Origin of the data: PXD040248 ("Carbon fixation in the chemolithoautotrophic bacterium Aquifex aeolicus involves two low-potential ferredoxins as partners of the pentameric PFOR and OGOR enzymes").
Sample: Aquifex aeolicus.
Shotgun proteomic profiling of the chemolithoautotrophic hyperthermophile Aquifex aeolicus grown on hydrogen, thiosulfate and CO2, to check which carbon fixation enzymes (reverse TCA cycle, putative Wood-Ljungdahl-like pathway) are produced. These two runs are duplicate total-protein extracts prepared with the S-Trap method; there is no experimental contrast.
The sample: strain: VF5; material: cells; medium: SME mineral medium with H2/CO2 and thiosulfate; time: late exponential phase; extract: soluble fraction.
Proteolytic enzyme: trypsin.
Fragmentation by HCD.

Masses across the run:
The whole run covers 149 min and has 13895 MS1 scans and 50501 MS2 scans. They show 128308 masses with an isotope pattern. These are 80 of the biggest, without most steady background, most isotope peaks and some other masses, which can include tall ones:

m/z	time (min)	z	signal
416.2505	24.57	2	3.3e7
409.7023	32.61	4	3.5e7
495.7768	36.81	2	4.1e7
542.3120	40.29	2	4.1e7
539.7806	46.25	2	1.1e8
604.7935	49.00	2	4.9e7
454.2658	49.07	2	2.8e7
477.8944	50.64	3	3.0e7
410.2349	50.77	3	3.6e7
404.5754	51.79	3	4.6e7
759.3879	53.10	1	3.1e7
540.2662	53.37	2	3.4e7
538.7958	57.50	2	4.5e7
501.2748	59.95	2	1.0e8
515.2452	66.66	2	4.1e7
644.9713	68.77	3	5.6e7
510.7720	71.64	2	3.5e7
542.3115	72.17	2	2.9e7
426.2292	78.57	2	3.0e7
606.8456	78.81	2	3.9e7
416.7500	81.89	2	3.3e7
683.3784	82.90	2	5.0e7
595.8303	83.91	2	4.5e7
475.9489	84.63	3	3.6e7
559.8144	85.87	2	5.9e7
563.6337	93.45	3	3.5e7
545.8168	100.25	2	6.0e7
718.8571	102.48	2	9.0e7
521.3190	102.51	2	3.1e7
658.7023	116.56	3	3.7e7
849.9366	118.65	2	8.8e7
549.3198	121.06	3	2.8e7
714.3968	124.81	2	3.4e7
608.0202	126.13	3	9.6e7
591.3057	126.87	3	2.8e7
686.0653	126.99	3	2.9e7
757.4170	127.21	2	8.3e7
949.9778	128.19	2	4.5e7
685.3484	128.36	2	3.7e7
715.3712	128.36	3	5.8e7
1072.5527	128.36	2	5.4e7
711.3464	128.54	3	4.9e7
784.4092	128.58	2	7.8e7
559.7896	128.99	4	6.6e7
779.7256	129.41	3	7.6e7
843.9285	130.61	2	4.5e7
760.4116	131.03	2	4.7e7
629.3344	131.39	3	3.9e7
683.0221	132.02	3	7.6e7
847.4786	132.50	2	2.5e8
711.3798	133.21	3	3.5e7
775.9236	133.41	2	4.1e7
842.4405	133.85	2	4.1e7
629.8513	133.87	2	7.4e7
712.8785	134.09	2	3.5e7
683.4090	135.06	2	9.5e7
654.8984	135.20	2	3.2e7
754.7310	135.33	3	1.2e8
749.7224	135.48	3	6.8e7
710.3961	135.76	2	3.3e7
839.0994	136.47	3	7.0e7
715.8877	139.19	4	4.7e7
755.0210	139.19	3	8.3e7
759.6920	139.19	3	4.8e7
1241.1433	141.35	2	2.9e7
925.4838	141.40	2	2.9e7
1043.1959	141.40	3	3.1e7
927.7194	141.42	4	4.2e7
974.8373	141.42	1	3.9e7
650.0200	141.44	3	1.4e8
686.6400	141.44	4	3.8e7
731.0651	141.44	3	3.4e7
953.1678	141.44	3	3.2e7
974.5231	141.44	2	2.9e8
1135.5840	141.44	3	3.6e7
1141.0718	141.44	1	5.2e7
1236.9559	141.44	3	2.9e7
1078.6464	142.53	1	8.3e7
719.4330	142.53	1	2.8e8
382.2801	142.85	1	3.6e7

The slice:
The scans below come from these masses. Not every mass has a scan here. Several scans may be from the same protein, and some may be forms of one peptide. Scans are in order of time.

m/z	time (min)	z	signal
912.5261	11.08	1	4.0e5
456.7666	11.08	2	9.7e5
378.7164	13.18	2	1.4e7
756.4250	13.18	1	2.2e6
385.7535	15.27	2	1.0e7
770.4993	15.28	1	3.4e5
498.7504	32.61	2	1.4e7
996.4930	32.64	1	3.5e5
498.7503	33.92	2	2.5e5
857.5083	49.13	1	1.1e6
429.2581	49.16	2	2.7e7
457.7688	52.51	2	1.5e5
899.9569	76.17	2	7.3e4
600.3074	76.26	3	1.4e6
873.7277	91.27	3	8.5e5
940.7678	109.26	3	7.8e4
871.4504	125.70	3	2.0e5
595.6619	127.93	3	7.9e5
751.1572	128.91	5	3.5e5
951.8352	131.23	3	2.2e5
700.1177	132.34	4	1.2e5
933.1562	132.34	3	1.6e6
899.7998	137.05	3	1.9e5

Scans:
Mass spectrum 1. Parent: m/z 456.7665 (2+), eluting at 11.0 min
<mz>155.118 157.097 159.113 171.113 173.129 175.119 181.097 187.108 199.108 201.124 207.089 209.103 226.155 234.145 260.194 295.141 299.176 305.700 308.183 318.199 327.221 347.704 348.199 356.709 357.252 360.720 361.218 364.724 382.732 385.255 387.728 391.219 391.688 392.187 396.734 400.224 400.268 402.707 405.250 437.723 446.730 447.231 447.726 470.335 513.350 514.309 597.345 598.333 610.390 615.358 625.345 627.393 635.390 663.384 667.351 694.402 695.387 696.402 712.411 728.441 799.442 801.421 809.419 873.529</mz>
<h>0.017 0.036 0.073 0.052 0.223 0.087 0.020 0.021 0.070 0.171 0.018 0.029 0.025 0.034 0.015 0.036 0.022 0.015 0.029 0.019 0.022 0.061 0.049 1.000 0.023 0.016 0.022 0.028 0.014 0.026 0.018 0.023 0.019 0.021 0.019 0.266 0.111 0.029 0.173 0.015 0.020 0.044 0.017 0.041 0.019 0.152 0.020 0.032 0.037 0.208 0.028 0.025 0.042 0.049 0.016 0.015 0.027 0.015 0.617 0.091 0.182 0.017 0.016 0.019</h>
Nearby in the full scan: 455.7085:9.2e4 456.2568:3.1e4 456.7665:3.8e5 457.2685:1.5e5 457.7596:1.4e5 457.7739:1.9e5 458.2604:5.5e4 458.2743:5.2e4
Candidate peptides:
  ISPTNPKR	99%
Protein: Ferredoxin oxidoreductase beta subunit (forB2, O67230)
Fragment annotation: y6++ = 356.71 | y6 = 712.41 | y7++ = 400.22 | a2 = 173.13 | y5 = 615.36 | y7 = 799.44 | b2 = 201.12 | y4 = 514.31 | y3 = 400.27 | y1 = 175.12 | PT internal = 199.11 | y6-H2O++ = 347.70 | PT-CO internal = 171.11 | y6-NH3++ = 348.20 | y5-NH3 = 598.33 | y5++ = 308.18 | y6-NH3 = 695.39 | PK internal = 226.16 | y7-H2O++ = 391.22 | y5-H2O++ = 299.18 | PT-H2O internal = 181.10 | y5-H2O = 597.35 | y6-H2O = 694.40

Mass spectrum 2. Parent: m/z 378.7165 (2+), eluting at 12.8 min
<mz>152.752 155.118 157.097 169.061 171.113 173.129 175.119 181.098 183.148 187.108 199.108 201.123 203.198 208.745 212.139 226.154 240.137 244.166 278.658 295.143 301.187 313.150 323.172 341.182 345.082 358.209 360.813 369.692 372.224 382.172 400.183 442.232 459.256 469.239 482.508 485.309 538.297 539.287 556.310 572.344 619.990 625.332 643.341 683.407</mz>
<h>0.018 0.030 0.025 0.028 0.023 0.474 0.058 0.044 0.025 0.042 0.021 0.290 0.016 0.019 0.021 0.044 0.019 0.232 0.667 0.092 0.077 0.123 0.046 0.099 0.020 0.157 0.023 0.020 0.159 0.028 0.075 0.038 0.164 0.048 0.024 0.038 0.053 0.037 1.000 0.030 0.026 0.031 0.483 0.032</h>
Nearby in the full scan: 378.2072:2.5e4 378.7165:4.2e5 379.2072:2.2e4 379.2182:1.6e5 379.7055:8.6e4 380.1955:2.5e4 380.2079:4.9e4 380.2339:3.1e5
Compared with scan 1, the neutral mass is about 156.10 Da lighter. The peaks in common include that scan's b2. Moved by the same mass, divided by the ion's charge: that scan's y3 to 244.17 (y2 here), y4 to 358.21 (y3 here), y5 to 459.26 (y4 here), y6 to 556.31 (y5 here), y6++ to 278.66 (y5++ here).
Candidate peptides:
  ISPTNPK	99%
Protein: Ferredoxin oxidoreductase beta subunit (forB2, O67230)
Fragment annotation: y5 = 556.31 | y5++ = 278.66 | y6 = 643.34 | a2 = 173.13 | b2 = 201.12 | y2 = 244.17 | y4 = 459.26 | y3 = 358.21 | PTN internal = 313.15 | y3-NH3 = 341.18 | SPTN internal = 400.18 | y5-H2O = 538.30 | PT-H2O internal = 181.10 | y2-H2O = 226.15 | y4-NH3 = 442.23 | y5-NH3 = 539.29 | y6-H2O = 625.33 | PT-CO internal = 171.11 | PT internal = 199.11

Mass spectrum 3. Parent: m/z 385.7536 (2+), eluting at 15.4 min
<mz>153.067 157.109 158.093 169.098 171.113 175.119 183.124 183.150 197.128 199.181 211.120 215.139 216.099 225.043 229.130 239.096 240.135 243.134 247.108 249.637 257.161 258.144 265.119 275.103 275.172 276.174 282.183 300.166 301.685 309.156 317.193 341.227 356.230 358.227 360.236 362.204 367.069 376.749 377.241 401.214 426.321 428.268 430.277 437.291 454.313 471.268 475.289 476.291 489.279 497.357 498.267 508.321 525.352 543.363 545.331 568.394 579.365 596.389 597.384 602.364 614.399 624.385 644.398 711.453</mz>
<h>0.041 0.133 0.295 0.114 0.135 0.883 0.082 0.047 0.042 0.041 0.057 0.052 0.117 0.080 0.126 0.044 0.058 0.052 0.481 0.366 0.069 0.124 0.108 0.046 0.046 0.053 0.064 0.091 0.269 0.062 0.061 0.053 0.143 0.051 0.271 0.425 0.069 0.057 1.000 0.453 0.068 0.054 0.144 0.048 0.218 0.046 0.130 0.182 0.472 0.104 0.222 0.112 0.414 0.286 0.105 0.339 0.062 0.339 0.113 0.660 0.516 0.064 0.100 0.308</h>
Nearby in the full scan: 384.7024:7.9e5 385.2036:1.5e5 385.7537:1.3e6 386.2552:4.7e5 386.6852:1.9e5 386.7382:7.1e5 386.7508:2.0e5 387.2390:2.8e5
Candidate peptides:
  RAILAAR	99%
Protein: Ferredoxin oxidoreductase beta subunit (forB2, O67230)
Fragment annotation: p-NH3++ = 377.24 | y1 = 175.12 | y6 = 614.40 | b5 = 525.35 | b6 = 596.39 | a6 = 568.39 | y1-NH3 = 158.09 | y5 = 543.36 | b4 = 454.31 | y4 = 430.28 | y1-H2O = 157.11 | y2-NH3 = 229.13 | b5-NH3 = 508.32 | a5 = 497.36 | y3-NH3 = 300.17 | a4 = 426.32 | b6-NH3 = 579.37 | y3 = 317.19 | b2-NH3 = 211.12 | p-H2O++ = 376.75 | b3 = 341.23 | b4-NH3 = 437.29

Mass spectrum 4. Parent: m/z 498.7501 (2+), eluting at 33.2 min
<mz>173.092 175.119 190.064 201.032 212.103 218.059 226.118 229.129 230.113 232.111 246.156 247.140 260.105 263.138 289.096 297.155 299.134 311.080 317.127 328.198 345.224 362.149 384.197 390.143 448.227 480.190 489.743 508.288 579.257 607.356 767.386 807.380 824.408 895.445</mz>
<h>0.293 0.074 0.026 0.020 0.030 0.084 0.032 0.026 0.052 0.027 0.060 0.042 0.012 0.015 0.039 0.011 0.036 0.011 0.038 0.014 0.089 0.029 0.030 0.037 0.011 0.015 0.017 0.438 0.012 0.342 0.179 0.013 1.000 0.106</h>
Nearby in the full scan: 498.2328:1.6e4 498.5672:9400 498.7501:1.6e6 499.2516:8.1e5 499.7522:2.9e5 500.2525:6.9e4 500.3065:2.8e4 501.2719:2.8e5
Candidate peptides:
  TAGC(cam)VYVAR	99%
Protein: Ferredoxin oxidoreductase beta subunit (forB2, O67230)
Fragment annotation: y7 = 824.41 | y4 = 508.29 | y5 = 607.36 | b2 = 173.09 | y6 = 767.39 | y8 = 895.45 | y3 = 345.22 | GC(cam) internal = 218.06 | y1 = 175.12 | y2 = 246.16 | b3 = 230.11 | AGC(cam) internal = 289.10 | GC(cam)V internal = 317.13 | b4 = 390.14 | y6++ = 384.20 | b3-H2O = 212.10 | a4 = 362.15 | C(cam)V-CO internal = 232.11 | y2-NH3 = 229.13 | GC(cam)-CO internal = 190.06 | p-H2O++ = 489.74 | GC(cam)VY internal = 480.19 | VY internal = 263.14 | y3-NH3 = 328.20 | y7-NH3 = 807.38 | C(cam)V internal = 260.11 | y8++ = 448.23

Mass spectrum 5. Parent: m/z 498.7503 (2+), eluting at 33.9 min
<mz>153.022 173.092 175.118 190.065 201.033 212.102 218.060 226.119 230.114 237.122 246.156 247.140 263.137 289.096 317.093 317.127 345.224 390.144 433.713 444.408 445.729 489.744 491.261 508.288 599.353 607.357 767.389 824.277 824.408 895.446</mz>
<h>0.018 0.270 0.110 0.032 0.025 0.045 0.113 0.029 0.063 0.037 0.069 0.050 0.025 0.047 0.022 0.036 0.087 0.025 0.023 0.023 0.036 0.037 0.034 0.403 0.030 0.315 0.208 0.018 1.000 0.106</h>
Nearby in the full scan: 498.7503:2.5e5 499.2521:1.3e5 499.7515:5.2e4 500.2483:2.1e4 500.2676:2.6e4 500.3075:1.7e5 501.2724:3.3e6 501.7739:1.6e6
Same precursor as scan 4. Recurring here: that scan's y1, y2, y3, y4, y5, y6, y7 and y8.
Candidate peptides:
  TAGC(cam)VYVAR	99%
Protein: Ferredoxin oxidoreductase beta subunit (forB2, O67230)
Fragment annotation: y7 = 824.41 | y4 = 508.29 | y5 = 607.36 | b2 = 173.09 | y6 = 767.39 | GC(cam) internal = 218.06 | y1 = 175.12 | y8 = 895.45 | y3 = 345.22 | y2 = 246.16 | b3 = 230.11 | AGC(cam) internal = 289.10 | b3-H2O = 212.10 | p-H2O++ = 489.74 | GC(cam)V internal = 317.13 | y4-NH3 = 491.26 | GC(cam)-CO internal = 190.07 | b4 = 390.14 | VY internal = 263.14

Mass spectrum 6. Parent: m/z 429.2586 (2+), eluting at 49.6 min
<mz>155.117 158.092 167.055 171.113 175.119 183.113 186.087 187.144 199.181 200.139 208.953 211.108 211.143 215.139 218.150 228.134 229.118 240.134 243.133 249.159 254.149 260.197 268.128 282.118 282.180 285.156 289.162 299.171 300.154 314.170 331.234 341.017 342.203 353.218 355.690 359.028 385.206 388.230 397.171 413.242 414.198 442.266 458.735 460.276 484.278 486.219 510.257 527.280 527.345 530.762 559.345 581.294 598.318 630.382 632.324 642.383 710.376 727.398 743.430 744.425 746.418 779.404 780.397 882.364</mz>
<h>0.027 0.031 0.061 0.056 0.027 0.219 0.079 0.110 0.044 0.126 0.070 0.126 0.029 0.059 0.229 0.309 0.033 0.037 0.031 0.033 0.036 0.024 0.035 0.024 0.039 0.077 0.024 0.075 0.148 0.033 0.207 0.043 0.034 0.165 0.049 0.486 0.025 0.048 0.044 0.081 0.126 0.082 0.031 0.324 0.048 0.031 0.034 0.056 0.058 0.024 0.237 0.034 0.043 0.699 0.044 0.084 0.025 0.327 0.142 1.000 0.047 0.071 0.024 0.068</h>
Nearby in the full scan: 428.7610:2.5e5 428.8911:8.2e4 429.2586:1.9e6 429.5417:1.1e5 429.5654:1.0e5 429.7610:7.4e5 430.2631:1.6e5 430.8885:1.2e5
Candidate peptides:
  INAVELAK	99%
Protein: Ferredoxin oxidoreductase beta subunit (forB2, O67230)
Fragment annotation: y7 = 744.43 | y6 = 630.38 | y7-NH3 = 727.40 | y4 = 460.28 | b2 = 228.13 | y5 = 559.35 | y2 = 218.15 | y3 = 331.23 | AVE internal = 300.15 | NAVE internal = 414.20 | a2 = 200.14 | b2-NH3 = 211.11 | y4-H2O = 442.27 | AVEL internal = 413.24 | NA internal = 186.09 | NAV internal = 285.16 | b3 = 299.17 | EL-CO internal = 215.14 | AV internal = 171.11 | b5 = 527.28 | VEL internal = 342.20 | b5-NH3 = 510.26 | ELA internal = 314.17 | VE internal = 229.12 | EL internal = 243.13 | NA-CO internal = 158.09

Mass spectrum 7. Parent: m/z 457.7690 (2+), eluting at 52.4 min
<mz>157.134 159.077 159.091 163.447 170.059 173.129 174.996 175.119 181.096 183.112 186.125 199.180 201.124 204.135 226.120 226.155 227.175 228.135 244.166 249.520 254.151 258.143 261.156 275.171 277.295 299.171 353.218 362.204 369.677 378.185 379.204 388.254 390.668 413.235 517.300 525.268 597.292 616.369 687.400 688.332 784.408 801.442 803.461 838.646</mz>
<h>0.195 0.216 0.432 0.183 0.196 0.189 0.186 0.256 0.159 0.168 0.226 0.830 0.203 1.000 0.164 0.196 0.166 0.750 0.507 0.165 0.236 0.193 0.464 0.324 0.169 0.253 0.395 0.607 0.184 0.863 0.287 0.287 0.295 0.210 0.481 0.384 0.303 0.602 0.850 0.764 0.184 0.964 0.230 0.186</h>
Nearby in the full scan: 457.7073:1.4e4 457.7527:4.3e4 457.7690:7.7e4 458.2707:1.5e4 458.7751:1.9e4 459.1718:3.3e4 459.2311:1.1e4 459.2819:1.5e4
Candidate peptides: unknown

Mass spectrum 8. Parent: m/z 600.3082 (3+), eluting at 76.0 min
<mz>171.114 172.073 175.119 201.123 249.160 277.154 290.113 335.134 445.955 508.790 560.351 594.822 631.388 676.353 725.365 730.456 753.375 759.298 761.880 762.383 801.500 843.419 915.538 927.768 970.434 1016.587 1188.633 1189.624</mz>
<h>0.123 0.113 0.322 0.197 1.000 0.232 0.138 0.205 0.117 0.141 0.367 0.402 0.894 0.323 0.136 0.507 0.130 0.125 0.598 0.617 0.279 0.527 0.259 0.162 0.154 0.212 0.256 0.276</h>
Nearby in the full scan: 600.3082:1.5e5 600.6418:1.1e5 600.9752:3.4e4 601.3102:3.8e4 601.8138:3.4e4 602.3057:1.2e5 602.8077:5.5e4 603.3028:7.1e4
Candidate peptides:
  IYGNYGDTNAVASGLKR	99%
Protein: Ferredoxin oxidoreductase beta subunit (forB2, O67230)
Fragment annotation: a2 = 249.16 | y6 = 631.39 | y15++ 13C = 762.38 | y15++ = 761.88 | y16++ = 843.42 | y7 = 730.46 | y12++ = 594.82 | y5 = 560.35 | y13++ = 676.35 | y1 = 175.12 | y8 = 801.50 | y9 = 915.54 | y12 = 1188.63 | b2 = 277.15 | y10 = 1016.59 | YGN internal = 335.13 | y10++ = 508.79 | y15-NH3++ = 753.38 | AV internal = 171.11 | GN internal = 172.07

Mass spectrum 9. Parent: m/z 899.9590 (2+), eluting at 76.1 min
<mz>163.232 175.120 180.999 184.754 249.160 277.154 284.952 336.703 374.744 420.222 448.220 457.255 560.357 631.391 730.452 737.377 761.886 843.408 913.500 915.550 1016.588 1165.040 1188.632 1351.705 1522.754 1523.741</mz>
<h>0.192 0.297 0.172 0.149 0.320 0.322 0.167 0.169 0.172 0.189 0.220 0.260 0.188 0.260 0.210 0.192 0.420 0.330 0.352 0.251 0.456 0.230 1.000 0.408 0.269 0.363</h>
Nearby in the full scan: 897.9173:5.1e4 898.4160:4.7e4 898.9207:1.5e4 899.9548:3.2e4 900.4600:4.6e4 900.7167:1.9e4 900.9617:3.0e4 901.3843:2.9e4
Same neutral mass as scan 8, in a different charge state and at about the same time. Recurring here: that scan's y5, y6, y7, y9, y10, y12, y15++ and y16++.
Candidate peptides:
  IYGNYGDTNAVASGLKR	99%
Protein: Ferredoxin oxidoreductase beta subunit (forB2, O67230)
Fragment annotation: y12 = 1188.63 | y10 = 1016.59 | y15++ = 761.89 | y13 = 1351.71 | y16++ = 843.41 | b2 = 277.15 | a2 = 249.16 | y1 = 175.12 | y15 = 1522.75 | y6 = 631.39 | y9 = 915.55 | b4 = 448.22 | y7 = 730.45 | a4 = 420.22 | y5 = 560.36

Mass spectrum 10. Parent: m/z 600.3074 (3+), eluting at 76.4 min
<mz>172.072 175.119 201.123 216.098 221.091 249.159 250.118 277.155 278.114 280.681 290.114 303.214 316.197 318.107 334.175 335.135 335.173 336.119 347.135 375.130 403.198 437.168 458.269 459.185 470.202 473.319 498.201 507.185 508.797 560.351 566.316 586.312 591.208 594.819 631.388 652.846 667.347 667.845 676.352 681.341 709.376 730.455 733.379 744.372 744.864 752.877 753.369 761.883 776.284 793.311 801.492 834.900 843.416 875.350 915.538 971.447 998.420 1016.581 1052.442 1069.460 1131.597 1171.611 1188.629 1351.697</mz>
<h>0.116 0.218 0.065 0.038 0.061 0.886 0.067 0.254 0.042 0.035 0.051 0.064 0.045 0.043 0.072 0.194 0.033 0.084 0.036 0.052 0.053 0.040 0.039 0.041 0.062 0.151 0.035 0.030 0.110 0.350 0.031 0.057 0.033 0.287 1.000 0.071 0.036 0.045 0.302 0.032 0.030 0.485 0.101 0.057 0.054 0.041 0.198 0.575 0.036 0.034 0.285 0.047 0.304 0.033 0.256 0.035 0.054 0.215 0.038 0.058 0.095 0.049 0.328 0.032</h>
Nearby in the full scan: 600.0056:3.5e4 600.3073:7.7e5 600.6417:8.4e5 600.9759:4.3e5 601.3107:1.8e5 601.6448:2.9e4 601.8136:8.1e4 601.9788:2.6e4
The same precursor as scan 8 and at about the same time. Shared peaks include that scan's y9, y10, y10++, y12, y12++, y13++, y15++ and y16++.
Candidate peptides:
  IYGNYGDTNAVASGLKR	99%
Protein: Ferredoxin oxidoreductase beta subunit (forB2, O67230)
Fragment annotation: y6 = 631.39 | a2 = 249.16 | y15++ = 761.88 | y7 = 730.46 | y5 = 560.35 | y12 = 1188.63 | y16++ = 843.42 | y13++ = 676.35 | y12++ = 594.82 | y8 = 801.49 | y9 = 915.54 | b2 = 277.16 | y1 = 175.12 | y10 = 1016.58 | y15-NH3++ = 753.37 | YGN internal = 335.14 | y4 = 473.32 | GN internal = 172.07 | y10++ = 508.80 | y14++ = 733.38 | YGD internal = 336.12 | b3 = 334.18 | NY-CO internal = 250.12 | y2 = 303.21 | YG internal = 221.09 | b10 = 1069.46 | y12-NH3++ = 586.31 | b9 = 998.42 | y12-NH3 = 1171.61 | y16-NH3++ = 834.90 | y13-NH3++ = 667.85 | y6++ = 316.20 | NY internal = 278.11 | y15-H2O++ = 752.88 | YGDT internal = 437.17 | y9++ = 458.27 | TN internal = 216.10 | b10-NH3 = 1052.44 | y13-H2O++ = 667.35 | YGNY internal = 498.20 | y5++ = 280.68 | y13 = 1351.70

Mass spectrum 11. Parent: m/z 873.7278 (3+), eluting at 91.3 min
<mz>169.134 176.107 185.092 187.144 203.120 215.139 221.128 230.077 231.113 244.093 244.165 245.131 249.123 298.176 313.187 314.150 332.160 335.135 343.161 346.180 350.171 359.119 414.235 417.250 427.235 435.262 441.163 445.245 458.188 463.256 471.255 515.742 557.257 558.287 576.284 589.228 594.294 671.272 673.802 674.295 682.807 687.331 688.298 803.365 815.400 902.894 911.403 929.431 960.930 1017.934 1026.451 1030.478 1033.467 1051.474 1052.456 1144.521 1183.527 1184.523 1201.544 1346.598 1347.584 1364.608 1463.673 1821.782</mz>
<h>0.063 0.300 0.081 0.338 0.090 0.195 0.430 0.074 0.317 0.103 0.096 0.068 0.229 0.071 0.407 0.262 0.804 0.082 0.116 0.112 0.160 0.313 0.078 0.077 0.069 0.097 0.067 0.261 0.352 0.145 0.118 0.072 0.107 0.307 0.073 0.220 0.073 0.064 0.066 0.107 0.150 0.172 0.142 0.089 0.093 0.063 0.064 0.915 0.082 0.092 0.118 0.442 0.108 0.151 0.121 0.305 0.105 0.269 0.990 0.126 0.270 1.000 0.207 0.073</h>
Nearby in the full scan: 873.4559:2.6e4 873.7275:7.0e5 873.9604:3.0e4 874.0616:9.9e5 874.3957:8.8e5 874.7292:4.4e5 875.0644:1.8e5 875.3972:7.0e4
Candidate peptides:
  FTTIMVDNEVYGNTGGQE(cam)SGMSPK	30%
Protein: Ferredoxin oxidoreductase beta subunit (forB2, O67230), if the peptide is right
Fragment annotation: b3-H2O = 332.16 | a2 = 221.13 | y3-H2O = 313.19 | VDNE internal = 458.19 | b2-H2O = 231.11 | DNE internal = 359.12 | b4-H2O = 445.25 | b2 = 249.12 | b3 = 350.17 | b9 = 1051.47 | b4 = 463.26 | NEV internal = 343.16 | TIM internal = 346.18 | b9-H2O = 1033.47 | a4 = 435.26 | y2 = 244.17 | YGN internal = 335.14 | b5-H2O = 576.28 | b5 = 594.29

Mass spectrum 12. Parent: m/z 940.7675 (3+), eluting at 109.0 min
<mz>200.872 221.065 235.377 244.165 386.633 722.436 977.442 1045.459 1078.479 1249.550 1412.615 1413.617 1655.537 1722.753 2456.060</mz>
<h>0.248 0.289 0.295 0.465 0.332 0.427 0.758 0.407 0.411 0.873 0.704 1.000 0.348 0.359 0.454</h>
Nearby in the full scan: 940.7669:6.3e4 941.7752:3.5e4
Candidate peptides:
  EKFTTIMVDNEVYGNTGGQESGMSPK picked at isotope +1	60%
Protein: Ferredoxin oxidoreductase beta subunit (forB2, O67230), if the peptide is right
Fragment annotation: y14 13C = 1413.62 | y13 = 1249.55 | y10 = 977.44 | y14 = 1412.62 | y2 = 244.17 | y11 = 1078.48

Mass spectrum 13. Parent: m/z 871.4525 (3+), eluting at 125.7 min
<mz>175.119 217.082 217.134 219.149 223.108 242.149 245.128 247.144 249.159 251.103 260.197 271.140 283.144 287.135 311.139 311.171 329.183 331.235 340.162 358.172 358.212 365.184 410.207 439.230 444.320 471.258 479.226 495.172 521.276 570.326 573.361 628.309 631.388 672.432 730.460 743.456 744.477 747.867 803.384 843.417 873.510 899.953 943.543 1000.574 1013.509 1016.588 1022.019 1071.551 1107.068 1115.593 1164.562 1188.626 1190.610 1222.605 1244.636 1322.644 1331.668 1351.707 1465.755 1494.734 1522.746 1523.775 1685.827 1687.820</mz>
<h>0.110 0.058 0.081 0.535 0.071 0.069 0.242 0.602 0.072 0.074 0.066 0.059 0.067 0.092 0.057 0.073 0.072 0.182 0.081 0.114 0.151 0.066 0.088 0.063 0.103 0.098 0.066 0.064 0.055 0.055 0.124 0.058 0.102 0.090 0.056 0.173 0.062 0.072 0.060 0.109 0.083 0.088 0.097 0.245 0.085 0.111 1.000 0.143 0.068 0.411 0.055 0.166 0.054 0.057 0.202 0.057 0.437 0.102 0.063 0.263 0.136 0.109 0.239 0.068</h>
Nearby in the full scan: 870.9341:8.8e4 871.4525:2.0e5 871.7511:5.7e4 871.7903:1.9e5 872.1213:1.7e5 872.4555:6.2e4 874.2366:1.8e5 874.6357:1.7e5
Relative to scan 9, the neutral mass is about 813.43 Da heavier. Recurring here: scan 9's y1, y6, y7, y10, y12, y13, y15 and y16++.
Candidate peptides:
  LSQAAVPFIYGNYGDTNAVASGLKR	99%
Protein: Ferredoxin oxidoreductase beta subunit (forB2, O67230)
Fragment annotation: y19++ = 1022.02 | y16 = 1685.83 | b12-NH3 = 1244.64 | y12 = 1188.63 | PFI internal = 358.21 | y20++ = 1071.55 | y15 = 1522.75 | SQAA internal = 358.17 | y10 = 1016.59 | y1 = 175.12 | y16++ = 843.42 | y6 = 631.39 | y13 = 1351.71 | b5 = 471.26 | SQA internal = 287.14 | y17++ = 899.95 | y19-NH3++ = 1013.51 | b3-H2O = 311.17 | b3 = 329.18 | AAV internal = 242.15 | y21++ = 1107.07 | y14 = 1465.76 | QAA internal = 271.14 | y7 = 730.46 | PFIY internal = 521.28 | b6 = 570.33

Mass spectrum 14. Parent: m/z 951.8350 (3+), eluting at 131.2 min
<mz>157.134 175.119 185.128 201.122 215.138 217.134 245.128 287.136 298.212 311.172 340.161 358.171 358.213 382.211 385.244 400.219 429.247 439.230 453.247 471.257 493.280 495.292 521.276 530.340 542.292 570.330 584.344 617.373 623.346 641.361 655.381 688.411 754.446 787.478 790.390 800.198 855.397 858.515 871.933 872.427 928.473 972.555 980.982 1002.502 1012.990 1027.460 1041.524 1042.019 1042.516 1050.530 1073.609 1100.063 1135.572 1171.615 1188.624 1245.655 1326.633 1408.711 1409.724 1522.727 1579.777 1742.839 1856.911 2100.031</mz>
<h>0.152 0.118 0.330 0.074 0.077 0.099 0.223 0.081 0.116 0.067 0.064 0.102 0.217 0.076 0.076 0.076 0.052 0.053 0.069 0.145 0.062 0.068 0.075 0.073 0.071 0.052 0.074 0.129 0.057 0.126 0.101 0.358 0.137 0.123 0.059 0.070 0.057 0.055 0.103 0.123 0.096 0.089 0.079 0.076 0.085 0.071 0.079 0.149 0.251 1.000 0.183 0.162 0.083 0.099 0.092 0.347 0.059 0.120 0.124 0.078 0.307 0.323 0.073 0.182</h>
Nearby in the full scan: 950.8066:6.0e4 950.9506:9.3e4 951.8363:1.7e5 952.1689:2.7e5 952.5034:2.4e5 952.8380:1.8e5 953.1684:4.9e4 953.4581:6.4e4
Candidate peptides:
  LALSQAAVPFIYGNYGDTNAVASGLK(cam)R	70%
Protein: Ferredoxin oxidoreductase beta subunit (forB2, O67230), if the peptide is right
Fragment annotation: y19++ = 1050.53 | y6 = 688.41 | y12 = 1245.66 | b2 = 185.13 | y16 = 1742.84 | y15 = 1579.78 | y19-NH3++ 13C = 1042.52 | PF internal = 245.13 | PFI internal = 358.21 | y10 = 1073.61 | y19 = 2100.03 | y20++ = 1100.06 | a2 = 157.13 | y19-NH3++ = 1042.02 | b8 = 754.45 | y5 = 617.37 | y13 13C = 1409.72 | y16++ 13C = 872.43 | y7 = 787.48 | y13 = 1408.71 | y1 = 175.12 | b3 = 298.21 | y16++ = 871.93 | SQAA internal = 358.17 | b7 = 655.38 | PF-CO internal = 217.13 | y11-NH3 = 1171.62 | y17++ = 928.47 | y11 = 1188.62 | y9 = 972.56 | y21++ = 1135.57 | SQA internal = 287.14 | y19-H2O++ = 1041.52 | b4 = 385.24 | ALSQ internal = 400.22 | PFIY internal = 521.28 | LS internal = 201.12 | b6 = 584.34 | y4 = 530.34 | b5-H2O = 495.29 | y15++ = 790.39 | y8 = 858.52

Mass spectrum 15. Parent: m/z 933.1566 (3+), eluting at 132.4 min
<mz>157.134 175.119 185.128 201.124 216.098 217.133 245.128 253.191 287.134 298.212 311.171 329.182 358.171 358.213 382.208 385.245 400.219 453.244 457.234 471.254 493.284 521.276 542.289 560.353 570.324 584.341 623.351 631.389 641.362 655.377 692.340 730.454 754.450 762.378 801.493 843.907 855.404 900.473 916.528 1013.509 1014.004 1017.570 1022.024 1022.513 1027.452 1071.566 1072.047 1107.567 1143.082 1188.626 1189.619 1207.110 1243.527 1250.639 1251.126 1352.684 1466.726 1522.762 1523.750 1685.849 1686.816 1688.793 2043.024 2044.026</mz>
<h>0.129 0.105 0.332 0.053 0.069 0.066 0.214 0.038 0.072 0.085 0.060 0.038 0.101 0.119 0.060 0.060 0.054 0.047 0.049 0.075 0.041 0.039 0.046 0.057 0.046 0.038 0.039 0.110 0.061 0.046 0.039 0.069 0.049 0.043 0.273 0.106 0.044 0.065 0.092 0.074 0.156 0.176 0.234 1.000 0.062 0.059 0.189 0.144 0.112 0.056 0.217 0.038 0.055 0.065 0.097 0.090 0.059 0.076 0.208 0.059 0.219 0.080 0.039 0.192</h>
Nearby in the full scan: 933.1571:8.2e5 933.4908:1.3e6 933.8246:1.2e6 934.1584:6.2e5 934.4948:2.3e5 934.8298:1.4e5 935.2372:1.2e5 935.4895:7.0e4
Relative to scan 13, this peptide measures about 185.11 Da heavier. Recurring here: scan 13's y1, y6 and y7.
Candidate peptides:
  LALSQAAVPFIYGNYGDTN(deam)AVASGLKR	99%
Protein: Ferredoxin oxidoreductase beta subunit (forB2, O67230)
Fragment annotation: y19++ = 1022.51 | b2 = 185.13 | y8 = 801.49 | y16 = 1686.82 | y12 = 1189.62 | PF internal = 245.13 | y15 = 1523.75 | y19 = 2044.03 | y20++ = 1072.05 | y10 = 1017.57 | y19-NH3++ = 1014.00 | y21++ = 1107.57 | a2 = 157.13 | PFI internal = 358.21 | y22++ = 1143.08 | y6 = 631.39 | y16++ = 843.91 | y1 = 175.12 | SQAA internal = 358.17 | y9 = 916.53 | y13 = 1352.68 | b3 = 298.21 | y19-H2O++ = 1013.51 | SQA internal = 287.13 | y7 = 730.45 | SQ internal = 216.10 | PF-CO internal = 217.13 | y24++ = 1250.64 | LSQ-H2O internal = 311.17 | b4 = 385.25 | y14 = 1466.73 | y5 = 560.35 | ALSQ internal = 400.22 | LS internal = 201.12 | b8 = 754.45 | b7 = 655.38 | y15++ = 762.38 | PFIYGN internal = 692.34 | PFIY internal = 521.28 | y23++ = 1207.11 | b6 = 584.34 | LSQ internal = 329.18

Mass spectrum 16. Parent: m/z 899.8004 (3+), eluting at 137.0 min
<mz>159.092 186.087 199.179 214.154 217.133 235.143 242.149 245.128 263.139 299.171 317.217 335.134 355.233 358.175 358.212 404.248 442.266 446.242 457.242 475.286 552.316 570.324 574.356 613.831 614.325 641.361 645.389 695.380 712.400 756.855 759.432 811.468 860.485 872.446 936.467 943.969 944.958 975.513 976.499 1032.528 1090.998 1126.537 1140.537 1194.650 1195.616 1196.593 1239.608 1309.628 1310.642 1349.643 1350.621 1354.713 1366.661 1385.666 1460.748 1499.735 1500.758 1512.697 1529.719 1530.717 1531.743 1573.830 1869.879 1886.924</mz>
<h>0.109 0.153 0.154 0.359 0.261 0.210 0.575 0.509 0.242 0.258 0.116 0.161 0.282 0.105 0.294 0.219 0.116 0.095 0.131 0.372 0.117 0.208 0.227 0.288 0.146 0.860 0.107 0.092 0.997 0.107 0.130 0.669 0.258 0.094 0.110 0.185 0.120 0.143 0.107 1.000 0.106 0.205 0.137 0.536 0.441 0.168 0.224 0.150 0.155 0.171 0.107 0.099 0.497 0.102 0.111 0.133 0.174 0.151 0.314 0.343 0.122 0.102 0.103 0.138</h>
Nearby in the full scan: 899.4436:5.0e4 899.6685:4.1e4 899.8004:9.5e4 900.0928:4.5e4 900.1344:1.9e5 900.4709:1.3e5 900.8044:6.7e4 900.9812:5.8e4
Candidate peptides:
  (cam)-LALSQAAVPFIYGNYGDTNAVASGLK	70%
Protein: Ferredoxin oxidoreductase beta subunit (forB2, O67230), if the peptide is right
Fragment annotation: y11 = 1032.53 | b7 = 712.40 | b6 = 641.36 | b8 = 811.47 | b2 = 242.15 | PF internal = 245.13 | y14 = 1366.66 | y5 = 475.29 | a2 = 214.15 | y15 13C = 1530.72 | y15 = 1529.72 | PFI internal = 358.21 | b3 = 355.23 | PF-CO internal = 217.13 | y9 = 860.49 | y6 = 574.36 | y4 = 404.25 | b5 = 570.32 | y18++ = 943.97 | y14-NH3 = 1349.64 | YGN internal = 335.13 | y13 13C = 1310.64 | NA internal = 186.09 | y15-NH3 = 1512.70 | y13 = 1309.63 | y10 = 975.51 | y18 = 1886.92 | y8 = 759.43 | b5-H2O = 552.32 | y3 = 317.22 | b4 = 442.27 | y7 = 645.39 | y15-NH3++ = 756.86 | y18-NH3 = 1869.88 | b7-NH3 = 695.38

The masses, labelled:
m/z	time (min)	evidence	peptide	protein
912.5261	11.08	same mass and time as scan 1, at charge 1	ISPTNPKR	forB2
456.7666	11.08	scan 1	ISPTNPKR	forB2
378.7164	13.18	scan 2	ISPTNPK	forB2
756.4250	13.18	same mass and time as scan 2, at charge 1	ISPTNPK	forB2
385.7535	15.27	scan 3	RAILAAR	forB2
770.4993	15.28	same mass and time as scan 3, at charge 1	RAILAAR	forB2
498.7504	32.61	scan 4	TAGC(cam)VYVAR	forB2
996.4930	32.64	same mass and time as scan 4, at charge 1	TAGC(cam)VYVAR	forB2
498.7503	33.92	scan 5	TAGC(cam)VYVAR	forB2
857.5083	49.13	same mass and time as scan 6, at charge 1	INAVELAK	forB2
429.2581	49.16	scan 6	INAVELAK	forB2
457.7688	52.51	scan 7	unknown	-
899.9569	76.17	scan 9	IYGNYGDTNAVASGLKR	forB2
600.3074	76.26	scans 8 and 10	IYGNYGDTNAVASGLKR	forB2
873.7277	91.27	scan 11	FTTIMVDNEVYGNTGGQE(cam)SGMSPK (only a guess)	forB2, if the peptide is right
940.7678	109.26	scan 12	EKFTTIMVDNEVYGNTGGQESGMSPK picked at isotope +1 (uncertain)	forB2, if the peptide is right
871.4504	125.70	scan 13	LSQAAVPFIYGNYGDTNAVASGLKR	forB2
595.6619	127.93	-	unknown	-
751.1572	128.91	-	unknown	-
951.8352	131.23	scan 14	LALSQAAVPFIYGNYGDTNAVASGLK(cam)R (uncertain)	forB2, if the peptide is right
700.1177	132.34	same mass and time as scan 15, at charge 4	LALSQAAVPFIYGNYGDTN(deam)AVASGLKR	forB2
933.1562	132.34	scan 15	LALSQAAVPFIYGNYGDTN(deam)AVASGLKR	forB2
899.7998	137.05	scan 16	(cam)-LALSQAAVPFIYGNYGDTNAVASGLK (uncertain)	forB2, if the peptide is right

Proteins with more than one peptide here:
- Scans 1, 2, 3, 4, 5, 6, 8, 9, 10, 13 and 15: 8 peptides of Ferredoxin oxidoreductase beta subunit (forB2, O67230). These scans cover residues 84-110, 189-213 and 220-226 of its 289 residues. Scans 11, 12, 14 and 16 may belong here too.